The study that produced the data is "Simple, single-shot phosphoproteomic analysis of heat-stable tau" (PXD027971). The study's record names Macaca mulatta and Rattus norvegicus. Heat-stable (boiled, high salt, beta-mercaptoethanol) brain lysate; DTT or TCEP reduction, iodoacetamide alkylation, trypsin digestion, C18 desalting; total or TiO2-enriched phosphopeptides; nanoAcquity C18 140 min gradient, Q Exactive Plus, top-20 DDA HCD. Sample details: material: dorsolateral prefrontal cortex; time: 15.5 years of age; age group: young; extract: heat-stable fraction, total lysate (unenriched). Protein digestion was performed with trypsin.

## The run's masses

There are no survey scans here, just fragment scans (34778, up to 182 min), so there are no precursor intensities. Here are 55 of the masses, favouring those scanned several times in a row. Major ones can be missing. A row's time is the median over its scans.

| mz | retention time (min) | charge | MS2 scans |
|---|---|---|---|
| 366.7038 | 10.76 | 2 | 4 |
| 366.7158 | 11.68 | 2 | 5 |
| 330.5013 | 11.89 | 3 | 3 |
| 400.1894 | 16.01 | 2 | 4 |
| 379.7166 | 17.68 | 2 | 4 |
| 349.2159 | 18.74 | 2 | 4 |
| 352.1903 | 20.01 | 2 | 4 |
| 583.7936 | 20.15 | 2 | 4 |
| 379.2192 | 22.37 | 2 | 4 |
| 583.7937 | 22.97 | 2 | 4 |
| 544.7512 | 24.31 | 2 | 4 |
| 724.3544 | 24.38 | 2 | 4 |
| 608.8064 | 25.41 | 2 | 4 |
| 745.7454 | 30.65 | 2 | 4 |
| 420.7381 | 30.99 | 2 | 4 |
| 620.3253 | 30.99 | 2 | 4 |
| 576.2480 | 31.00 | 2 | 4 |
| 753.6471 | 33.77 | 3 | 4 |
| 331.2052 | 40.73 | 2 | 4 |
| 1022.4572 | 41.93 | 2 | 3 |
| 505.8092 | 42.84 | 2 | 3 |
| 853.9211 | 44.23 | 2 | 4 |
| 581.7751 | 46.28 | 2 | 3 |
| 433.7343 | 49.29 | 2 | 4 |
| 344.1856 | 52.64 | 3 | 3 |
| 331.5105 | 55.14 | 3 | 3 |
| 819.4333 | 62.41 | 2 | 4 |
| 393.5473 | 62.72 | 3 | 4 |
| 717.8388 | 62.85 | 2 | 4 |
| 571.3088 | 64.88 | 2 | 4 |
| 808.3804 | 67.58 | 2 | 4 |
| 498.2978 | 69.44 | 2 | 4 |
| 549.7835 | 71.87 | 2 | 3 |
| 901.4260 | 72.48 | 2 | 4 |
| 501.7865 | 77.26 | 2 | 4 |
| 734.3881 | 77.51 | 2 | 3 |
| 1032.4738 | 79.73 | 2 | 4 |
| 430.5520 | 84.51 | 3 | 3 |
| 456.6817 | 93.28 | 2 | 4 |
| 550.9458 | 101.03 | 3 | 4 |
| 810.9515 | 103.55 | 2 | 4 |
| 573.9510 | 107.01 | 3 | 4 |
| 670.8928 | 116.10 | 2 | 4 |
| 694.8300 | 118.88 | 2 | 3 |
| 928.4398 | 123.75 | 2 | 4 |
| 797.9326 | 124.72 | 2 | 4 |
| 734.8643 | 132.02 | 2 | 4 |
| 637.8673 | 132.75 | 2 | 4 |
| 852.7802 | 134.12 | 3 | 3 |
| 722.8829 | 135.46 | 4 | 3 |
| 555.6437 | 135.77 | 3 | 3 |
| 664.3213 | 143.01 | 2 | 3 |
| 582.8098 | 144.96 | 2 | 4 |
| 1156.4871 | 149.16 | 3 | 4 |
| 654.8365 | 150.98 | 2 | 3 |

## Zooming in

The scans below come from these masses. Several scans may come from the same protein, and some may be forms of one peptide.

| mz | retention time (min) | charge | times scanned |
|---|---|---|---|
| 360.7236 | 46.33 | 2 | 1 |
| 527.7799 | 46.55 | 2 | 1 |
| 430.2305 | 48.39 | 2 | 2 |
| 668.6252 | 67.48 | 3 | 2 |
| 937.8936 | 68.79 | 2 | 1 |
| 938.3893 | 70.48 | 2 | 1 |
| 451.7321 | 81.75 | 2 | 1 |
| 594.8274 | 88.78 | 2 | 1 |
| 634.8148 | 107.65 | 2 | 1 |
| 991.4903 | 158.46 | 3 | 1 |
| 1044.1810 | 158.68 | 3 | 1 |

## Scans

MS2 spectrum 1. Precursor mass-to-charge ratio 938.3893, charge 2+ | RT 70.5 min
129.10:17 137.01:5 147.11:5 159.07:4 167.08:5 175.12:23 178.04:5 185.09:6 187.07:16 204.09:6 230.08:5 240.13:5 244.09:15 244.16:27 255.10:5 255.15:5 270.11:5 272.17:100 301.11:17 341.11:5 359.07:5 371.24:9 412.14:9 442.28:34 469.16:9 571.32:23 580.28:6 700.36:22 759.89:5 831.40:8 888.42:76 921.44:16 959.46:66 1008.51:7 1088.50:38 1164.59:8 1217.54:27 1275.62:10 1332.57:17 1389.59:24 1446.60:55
Matched peaks: 175.12 [y1 +R], 272.17 [y2 +P], 371.24 [y3 +V], 442.28 [y4 +A], 571.32 [y5 +E], 700.36 [y6 +E], 831.40 [y7 +M], 888.42 [y8 +G], 959.46 [y9 +A], 1088.50 [y10 +E], 1217.54 [y11 +E], 1332.57 [y12 +D], 1389.59 [y13 +G], 1446.60 [y14 +G], 187.07 [b2 +AN(+0.98)], 244.09 [b3 +G], 301.11 [b4 +G], 255.15 [y2-NH3], 412.14 [b5-H2O], 469.16 [b6-H2O], 159.07 [a2], 230.08 [int. N(+0.98)GG]
Ranking:
  AN(+0.98)GGEGGDEEAGMEEAVPR (confidence 0.95)

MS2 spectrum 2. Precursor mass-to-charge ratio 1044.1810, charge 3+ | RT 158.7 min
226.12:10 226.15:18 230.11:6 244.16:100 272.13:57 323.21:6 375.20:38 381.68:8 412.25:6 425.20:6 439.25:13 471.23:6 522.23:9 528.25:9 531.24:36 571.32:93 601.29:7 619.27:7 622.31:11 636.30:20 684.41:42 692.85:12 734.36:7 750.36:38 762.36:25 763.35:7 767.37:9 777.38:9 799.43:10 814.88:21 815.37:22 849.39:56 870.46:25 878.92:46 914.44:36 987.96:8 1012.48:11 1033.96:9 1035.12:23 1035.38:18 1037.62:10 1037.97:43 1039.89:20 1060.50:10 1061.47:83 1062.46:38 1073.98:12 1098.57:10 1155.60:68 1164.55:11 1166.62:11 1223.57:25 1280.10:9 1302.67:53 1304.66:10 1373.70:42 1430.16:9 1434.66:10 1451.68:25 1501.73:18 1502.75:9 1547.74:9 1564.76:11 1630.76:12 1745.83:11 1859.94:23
Matched peaks: 244.16 [y2 +PK], 375.20 [y3 +M], 571.32 [y5 +PV], 684.41 [y6 +L], 799.43 [y7 +D], 870.46 [y8 +A], 1098.57 [y10 +DL], 1155.60 [y11 +G], 1302.67 [y12 +F], 1373.70 [y13 +A], 1745.83 [y16 +DEQ], 272.13 [b2 +RN(+0.98)], 471.23 [b5 +GAA], 528.25 [b6 +G], 762.36 [b8 +PH], 381.68 [b8++], 849.39 [b9 +S], 425.20 [b9++], 1061.47 [b11 +PD], 531.24 [b11++], 636.30 [b13++ +PL], 692.85 [b14++ +L], 750.36 [b15++ +D], 814.88 [b16++ +E], 878.92 [b17++ +Q], 914.44 [b18++ +A], 987.96 [b19++ +F], 1073.98 [b21++ +GD], 1223.57 [b24++ +LAD], 1280.10 [b25++ +L], 226.15 [y2-H2O], 522.23 [b11-H2O++], 1434.66 [b28-H2O++], 734.36 [a8], 226.12 [int. AGP], 439.25 [int. DPLL]
Ranking:
  RN(+0.98)GAAGPHSPDPLLDEQAFGDLADLPVMPK via the M+1 peak (confidence 0.90)

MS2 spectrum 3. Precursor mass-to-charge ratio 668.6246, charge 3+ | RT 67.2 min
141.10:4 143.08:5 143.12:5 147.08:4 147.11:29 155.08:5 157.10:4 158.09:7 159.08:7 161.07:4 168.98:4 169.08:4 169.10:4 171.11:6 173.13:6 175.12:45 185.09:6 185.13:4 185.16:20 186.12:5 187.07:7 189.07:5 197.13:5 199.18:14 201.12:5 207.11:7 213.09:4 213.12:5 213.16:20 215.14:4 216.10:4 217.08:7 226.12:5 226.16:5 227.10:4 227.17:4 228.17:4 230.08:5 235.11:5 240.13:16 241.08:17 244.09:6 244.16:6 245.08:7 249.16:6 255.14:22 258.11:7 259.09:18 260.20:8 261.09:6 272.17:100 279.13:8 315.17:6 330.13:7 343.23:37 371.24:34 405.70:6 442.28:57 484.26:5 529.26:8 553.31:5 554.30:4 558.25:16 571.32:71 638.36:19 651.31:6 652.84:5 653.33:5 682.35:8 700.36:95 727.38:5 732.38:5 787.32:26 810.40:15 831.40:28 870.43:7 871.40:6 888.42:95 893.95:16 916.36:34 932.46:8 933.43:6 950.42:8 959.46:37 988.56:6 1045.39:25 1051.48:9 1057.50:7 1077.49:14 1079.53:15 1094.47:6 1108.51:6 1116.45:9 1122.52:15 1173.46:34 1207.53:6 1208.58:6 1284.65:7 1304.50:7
Compared with scan 1, the neutral mass is about 128.09 Da heavier. Shared peaks include scan 1's y2, y3, y4, y5, y6, y7, y8 and y9. Shifted by that mass: that scan's b2 to 315.17 (b3 here).
Matched peaks: 175.12 [y1 +R], 272.17 [y2 +P], 371.24 [y3 +V], 186.12 [y3++], 442.28 [y4 +A], 571.32 [y5 +E], 700.36 [y6 +E], 831.40 [y7 +M], 888.42 [y8 +G], 959.46 [y9 +A], 315.17 [b3 +KAN(+0.98)], 558.25 [b6 +GGE], 787.32 [b9 +GGD], 916.36 [b10 +E], 1116.45 [b12 +EA], 1173.46 [b13 +G], 1304.50 [b14 +M], 158.09 [y1-NH3], 255.14 [y2-NH3], 553.31 [y5-H2O], 554.30 [y5-NH3], 682.35 [y6-H2O], 871.40 [y8-NH3], 143.12 [int. AV-CO], 159.08 [int. AN(+0.98)-CO], 161.07 [int. GM-CO], 171.11 [int. AV], 187.07 [int. AN(+0.98)], 189.07 [int. GM], 197.13 [int. VP], 217.08 [int. DE-CO], 230.08 [int. N(+0.98)GG], 241.08 [int. EE-H2O], 244.09 [int. AN(+0.98)G], 245.08 [int. DE], 258.11 [int. EAG], 259.09 [int. EE], 261.09 [int. ME], 330.13 [int. EEA]
Ranking:
  KAN(+0.98)GGEGGDEEAGMEEAVPR (confidence 0.90)

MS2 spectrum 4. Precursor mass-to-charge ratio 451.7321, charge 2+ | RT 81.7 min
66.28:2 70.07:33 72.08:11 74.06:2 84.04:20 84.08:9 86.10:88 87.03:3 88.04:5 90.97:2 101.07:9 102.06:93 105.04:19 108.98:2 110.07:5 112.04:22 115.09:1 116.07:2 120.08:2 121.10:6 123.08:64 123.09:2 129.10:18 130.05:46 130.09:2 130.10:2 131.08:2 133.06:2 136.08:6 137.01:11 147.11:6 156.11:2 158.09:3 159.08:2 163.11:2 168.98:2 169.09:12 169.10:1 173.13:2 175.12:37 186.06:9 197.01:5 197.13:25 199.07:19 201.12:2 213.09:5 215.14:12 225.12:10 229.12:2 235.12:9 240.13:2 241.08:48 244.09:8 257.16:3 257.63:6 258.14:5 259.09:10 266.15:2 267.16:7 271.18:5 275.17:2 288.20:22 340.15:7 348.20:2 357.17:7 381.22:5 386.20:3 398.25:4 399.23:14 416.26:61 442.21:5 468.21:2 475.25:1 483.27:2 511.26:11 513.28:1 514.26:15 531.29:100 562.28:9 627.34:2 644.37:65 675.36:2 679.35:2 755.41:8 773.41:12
Matched peaks: no assignments
Ranking: no confident match

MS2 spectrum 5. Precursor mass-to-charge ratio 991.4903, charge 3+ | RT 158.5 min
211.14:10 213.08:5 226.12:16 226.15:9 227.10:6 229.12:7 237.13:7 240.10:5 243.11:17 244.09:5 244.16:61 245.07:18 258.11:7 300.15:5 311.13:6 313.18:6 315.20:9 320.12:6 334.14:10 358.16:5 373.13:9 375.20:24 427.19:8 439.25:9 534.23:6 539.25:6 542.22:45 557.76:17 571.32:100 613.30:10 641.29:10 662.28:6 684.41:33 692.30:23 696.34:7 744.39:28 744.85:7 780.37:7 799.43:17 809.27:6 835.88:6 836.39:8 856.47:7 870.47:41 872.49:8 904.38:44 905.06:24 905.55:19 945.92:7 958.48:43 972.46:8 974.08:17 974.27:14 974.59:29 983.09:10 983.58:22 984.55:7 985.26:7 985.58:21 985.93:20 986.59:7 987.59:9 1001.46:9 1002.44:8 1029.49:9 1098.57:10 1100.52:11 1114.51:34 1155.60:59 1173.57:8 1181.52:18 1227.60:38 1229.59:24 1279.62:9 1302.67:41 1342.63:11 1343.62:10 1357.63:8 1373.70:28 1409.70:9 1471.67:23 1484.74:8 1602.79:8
Matched peaks: 244.16 [y2 +PK], 375.20 [y3 +M], 571.32 [y5 +PV], 684.41 [y6 +L], 799.43 [y7 +D], 870.47 [y8 +A], 1098.57 [y10 +DL], 1155.60 [y11 +G], 1302.67 [y12 +F], 1373.70 [y13 +A], 243.11 [b3 +NGA], 692.30 [b8], 904.38 [b10 +PD], 1114.51 [b12 +PL], 557.76 [b12++], 1227.60 [b13 +L], 1342.63 [b14 +D], 1471.67 [b15 +E], 835.88 [b17++ +QA], 226.15 [y2-H2O], 1484.74 [y14-NH3], 211.14 [int. PL], 213.08 [int. PD], 226.12 [int. AGP], 229.12 [int. LD], 240.10 [int. EQ-H2O], 245.07 [int. DE], 258.11 [int. EQ], 320.12 [int. FGD], 373.13 [int. DEQ], 439.25 [int. DPLL], 534.23 [int. PHSPD]
Ranking:
  NGAAGPHSPDPLLDEQAFGDLADLPVMPK (confidence 0.99)

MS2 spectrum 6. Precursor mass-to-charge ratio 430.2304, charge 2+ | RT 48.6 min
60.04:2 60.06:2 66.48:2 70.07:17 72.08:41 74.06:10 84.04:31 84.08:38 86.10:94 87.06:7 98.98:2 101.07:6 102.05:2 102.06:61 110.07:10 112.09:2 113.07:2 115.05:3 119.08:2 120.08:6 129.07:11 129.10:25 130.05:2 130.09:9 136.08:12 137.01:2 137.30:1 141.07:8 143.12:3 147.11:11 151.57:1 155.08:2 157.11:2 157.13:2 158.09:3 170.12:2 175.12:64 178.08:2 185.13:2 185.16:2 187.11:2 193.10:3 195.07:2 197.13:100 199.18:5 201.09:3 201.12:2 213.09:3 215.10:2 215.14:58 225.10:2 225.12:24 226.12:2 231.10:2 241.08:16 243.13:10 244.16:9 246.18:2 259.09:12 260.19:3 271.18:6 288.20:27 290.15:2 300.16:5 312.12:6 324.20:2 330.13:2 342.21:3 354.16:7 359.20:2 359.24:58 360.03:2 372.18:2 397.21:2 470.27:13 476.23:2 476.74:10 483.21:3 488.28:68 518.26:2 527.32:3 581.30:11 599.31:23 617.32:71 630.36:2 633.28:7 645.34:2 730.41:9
Matched peaks: 175.12 [y1 +R], 288.20 [y2 +L], 359.24 [y3 +A], 488.28 [y4 +E], 617.32 [y5 +E], 730.41 [y6 +L], 243.13 [b2 +EL], 157.11 [y1-H2O], 158.09 [y1-NH3], 271.18 [y2-NH3], 342.21 [y3-NH3], 470.27 [y4-H2O], 599.31 [y5-H2O], 300.16 [y5-H2O++], 225.12 [b2-H2O], 354.16 [b3-H2O], 483.21 [b4-H2O], 102.06 [a1], 215.14 [a2], 157.13 [int. AL-CO], 185.13 [int. AL], 201.09 [int. EA], 231.10 [int. EE-CO], 241.08 [int. EE-H2O], 259.09 [int. EE], 312.12 [int. EEA-H2O], 330.13 [int. EEA], 84.04 [imm E-H2O], 86.10 [imm L/I], 112.09 [imm R-NH3]
Ranking:
  ELEEALR (confidence 0.98)

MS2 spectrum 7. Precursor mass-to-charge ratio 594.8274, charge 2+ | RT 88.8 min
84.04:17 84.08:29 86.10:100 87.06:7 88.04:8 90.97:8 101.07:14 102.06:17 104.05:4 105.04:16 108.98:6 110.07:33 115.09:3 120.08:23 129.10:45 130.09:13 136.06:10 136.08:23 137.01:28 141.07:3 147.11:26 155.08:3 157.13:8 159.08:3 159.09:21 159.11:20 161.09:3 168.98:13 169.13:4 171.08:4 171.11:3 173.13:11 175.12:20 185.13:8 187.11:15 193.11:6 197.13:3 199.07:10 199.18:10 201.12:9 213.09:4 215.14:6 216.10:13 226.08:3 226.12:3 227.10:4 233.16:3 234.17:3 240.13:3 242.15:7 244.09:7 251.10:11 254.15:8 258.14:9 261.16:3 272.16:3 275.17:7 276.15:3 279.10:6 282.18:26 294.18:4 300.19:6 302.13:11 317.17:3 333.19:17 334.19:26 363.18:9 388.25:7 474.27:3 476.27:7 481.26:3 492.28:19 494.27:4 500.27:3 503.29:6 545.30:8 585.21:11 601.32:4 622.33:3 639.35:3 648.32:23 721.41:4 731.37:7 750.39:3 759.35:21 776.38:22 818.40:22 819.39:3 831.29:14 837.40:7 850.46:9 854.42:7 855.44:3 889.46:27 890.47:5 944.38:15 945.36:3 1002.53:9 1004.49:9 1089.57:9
Matched peaks: 147.11 [y1 +K], 276.15 [y2 +E], 363.18 [y3 +S], 476.27 [y4 +L], 648.32 [y6 +GD], 776.38 [y7 +Q], 889.46 [y8 +L], 1002.53 [y9 +L], 1089.57 [y10 +S], 187.11 [b2 +VS], 300.19 [b3 +L], 129.10 [y1-H2O], 130.09 [y1-NH3], 258.14 [y2-H2O], 759.35 [y7-NH3], 282.18 [b3-H2O], 159.11 [a2], 84.04 [imm E-H2O], 84.08 [imm K-NH3], 86.10 [imm L/I], 88.04 [imm D], 101.07 [imm Q], 102.06 [imm E]
Ranking:
  VSLLQGDLSEK (confidence 0.99)

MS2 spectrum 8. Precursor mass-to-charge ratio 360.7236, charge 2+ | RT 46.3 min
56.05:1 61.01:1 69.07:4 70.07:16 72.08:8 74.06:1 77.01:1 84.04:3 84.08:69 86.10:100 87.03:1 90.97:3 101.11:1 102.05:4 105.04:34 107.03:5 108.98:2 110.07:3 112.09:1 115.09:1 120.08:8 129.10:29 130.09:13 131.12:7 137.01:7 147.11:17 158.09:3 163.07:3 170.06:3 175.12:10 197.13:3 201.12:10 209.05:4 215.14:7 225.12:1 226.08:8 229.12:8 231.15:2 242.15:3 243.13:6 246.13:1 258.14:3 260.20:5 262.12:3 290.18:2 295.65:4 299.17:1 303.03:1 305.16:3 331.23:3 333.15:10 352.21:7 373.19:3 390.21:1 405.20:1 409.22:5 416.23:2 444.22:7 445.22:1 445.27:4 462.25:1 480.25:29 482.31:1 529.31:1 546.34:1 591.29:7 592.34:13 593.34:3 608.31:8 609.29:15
Matched peaks: no assignments
Ranking: unidentified

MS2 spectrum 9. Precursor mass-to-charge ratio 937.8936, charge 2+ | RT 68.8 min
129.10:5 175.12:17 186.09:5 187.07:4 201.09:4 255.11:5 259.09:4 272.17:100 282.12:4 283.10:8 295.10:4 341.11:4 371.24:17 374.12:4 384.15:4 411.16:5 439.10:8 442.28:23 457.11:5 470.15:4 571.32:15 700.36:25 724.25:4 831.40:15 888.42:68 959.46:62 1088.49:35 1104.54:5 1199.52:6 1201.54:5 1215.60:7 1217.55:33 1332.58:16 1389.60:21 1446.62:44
Compared with scan 1, the neutral mass is about 0.99 Da lighter. The peaks in common include that scan's y7, y8, y9, y10, y11, y12, y13 and y14.
Matched peaks: 175.12 [y1 +R], 272.17 [y2 +P], 371.24 [y3 +V], 442.28 [y4 +A], 571.32 [y5 +E], 700.36 [y6 +E], 831.40 [y7 +M], 888.42 [y8 +G], 959.46 [y9 +A], 1088.49 [y10 +E], 1217.55 [y11 +E], 1332.58 [y12 +D], 1389.60 [y13 +G], 1446.62 [y14 +G], 186.09 [b2 +AN], 1199.52 [y11-H2O], 282.12 [b4-H2O], 283.10 [b4-NH3], 411.16 [b5-H2O], 187.07 [int. GE], 201.09 [int. EA], 259.09 [int. EE], 374.12 [int. DEE]
Ranking:
  ANGGEGGDEEAGMEEAVPR (confidence 0.99)

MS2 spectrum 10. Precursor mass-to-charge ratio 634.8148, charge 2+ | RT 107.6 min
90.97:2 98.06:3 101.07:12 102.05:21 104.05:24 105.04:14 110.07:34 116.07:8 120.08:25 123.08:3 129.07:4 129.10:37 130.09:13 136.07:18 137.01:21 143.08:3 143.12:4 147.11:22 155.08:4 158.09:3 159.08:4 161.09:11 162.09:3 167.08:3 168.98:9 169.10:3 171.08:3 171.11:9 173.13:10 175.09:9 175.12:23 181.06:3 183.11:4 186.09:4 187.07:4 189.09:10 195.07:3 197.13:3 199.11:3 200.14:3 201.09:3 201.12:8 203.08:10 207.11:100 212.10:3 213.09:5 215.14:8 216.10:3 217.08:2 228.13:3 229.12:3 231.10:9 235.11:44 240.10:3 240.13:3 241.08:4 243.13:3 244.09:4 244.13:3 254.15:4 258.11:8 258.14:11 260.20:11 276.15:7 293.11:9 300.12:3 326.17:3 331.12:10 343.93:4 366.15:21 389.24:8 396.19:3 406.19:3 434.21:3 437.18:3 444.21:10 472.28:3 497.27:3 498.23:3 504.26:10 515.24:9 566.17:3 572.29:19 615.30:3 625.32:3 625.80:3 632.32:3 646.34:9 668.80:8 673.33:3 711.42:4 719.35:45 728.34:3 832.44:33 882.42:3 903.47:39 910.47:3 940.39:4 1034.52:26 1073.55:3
Matched peaks: 147.11 [y1 +K], 276.15 [y2 +Q(+0.98)], 389.24 [y3 +I], 504.26 [y4 +D], 632.32 [y5 +Q], 719.35 [y6 +S], 832.44 [y7 +L], 903.47 [y8 +A], 1034.52 [y9 +M], 235.11 [b2 +SF], 366.15 [b3 +M], 437.18 [b4 +A], 129.10 [y1-H2O], 130.09 [y1-NH3], 258.14 [y2-H2O], 615.30 [y5-NH3], 207.11 [a2], 625.80 [precursor-H2O++], 173.13 [int. LS-CO], 175.09 [int. MA-CO], 183.11 [int. LS-H2O], 201.12 [int. LS], 203.08 [int. MA], 215.14 [int. IQ(+0.98)-CO], 216.10 [int. SQ], 229.12 [int. DI], 243.13 [int. IQ(+0.98)], 244.09 [int. QD], 331.12 [int. SQD], 444.21 [int. LSQD], 101.07 [imm Q], 104.05 [imm M], 120.08 [imm F]
Ranking:
  SFMALSQDIQ(+0.98)K (confidence 0.99)

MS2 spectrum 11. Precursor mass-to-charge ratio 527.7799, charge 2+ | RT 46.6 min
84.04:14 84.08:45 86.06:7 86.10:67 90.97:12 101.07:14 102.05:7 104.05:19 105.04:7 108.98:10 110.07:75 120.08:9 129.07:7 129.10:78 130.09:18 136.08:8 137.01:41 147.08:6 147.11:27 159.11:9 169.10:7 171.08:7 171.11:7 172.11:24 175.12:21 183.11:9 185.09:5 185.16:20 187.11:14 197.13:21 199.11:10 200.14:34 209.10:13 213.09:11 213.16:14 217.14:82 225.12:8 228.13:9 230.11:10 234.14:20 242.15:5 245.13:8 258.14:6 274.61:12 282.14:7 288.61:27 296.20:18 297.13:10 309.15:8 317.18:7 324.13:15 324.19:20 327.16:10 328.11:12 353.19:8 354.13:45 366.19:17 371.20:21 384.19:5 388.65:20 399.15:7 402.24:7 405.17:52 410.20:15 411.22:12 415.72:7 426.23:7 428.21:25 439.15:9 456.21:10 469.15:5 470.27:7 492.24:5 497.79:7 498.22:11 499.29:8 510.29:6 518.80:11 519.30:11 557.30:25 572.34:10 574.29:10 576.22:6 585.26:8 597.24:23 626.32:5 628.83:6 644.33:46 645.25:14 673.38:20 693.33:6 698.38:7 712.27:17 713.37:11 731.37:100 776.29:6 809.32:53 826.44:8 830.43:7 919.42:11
Matched peaks: 147.11 [y1 +K], 234.14 [y2 +S], 371.20 [y3 +H], 470.27 [y4 +V], 557.30 [y5 +S], 644.33 [y6 +S], 731.37 [y7 +S], 366.19 [y7++], 830.43 [y8 +V], 415.72 [y8++], 225.12 [b2 +(-17.03)-QL], 324.19 [b3 +V], 411.22 [b4 +S], 129.10 [y1-H2O], 130.09 [y1-NH3], 353.19 [y3-H2O], 626.32 [y6-H2O], 84.04 [a1], 197.13 [a2], 296.20 [a3], 84.08 [imm K-NH3], 86.10 [imm L/I], 101.07 [imm Q], 110.07 [imm H]
Ranking:
  (-17.03)-QLVSSSVHSK (confidence 0.99)

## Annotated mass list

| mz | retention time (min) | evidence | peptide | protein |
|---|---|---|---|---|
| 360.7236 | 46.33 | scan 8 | unknown | - |
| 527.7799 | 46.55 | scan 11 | (-17.03)-QLVSSSVHSK | CDC42EP4 |
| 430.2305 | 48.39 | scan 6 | ELEEALR | ERC1 |
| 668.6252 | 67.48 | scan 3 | KAN(+0.98)GGEGGDEEAGMEEAVPR | CDC42EP4 |
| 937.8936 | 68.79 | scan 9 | ANGGEGGDEEAGMEEAVPR | CDC42EP4 |
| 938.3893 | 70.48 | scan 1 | AN(+0.98)GGEGGDEEAGMEEAVPR | CDC42EP4 |
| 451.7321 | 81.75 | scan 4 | unknown | - |
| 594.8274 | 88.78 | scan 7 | VSLLQGDLSEK | ERC1 |
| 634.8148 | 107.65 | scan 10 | SFMALSQDIQ(+0.98)K | CAPRIN1 |
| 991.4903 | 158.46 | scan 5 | NGAAGPHSPDPLLDEQAFGDLADLPVMPK | CDC42EP4 |
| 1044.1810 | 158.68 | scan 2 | RN(+0.98)GAAGPHSPDPLLDEQAFGDLADLPVMPK via the M+1 peak | CDC42EP4 |

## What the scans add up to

- Scans 1, 2, 3, 5, 9 and 11: 5 peptides of CDC42 effector protein 4 (CDC42EP4, F7F354). These scans cover residues 6-15 and 146-195 of its 356 residues.
- Scans 6 and 7: 2 peptides of ELKS/RAB6-interacting/CAST family member 1 (ERC1, A0A1D5QGS9). These scans cover residues 661-671 and 845-851 of its 1120 residues.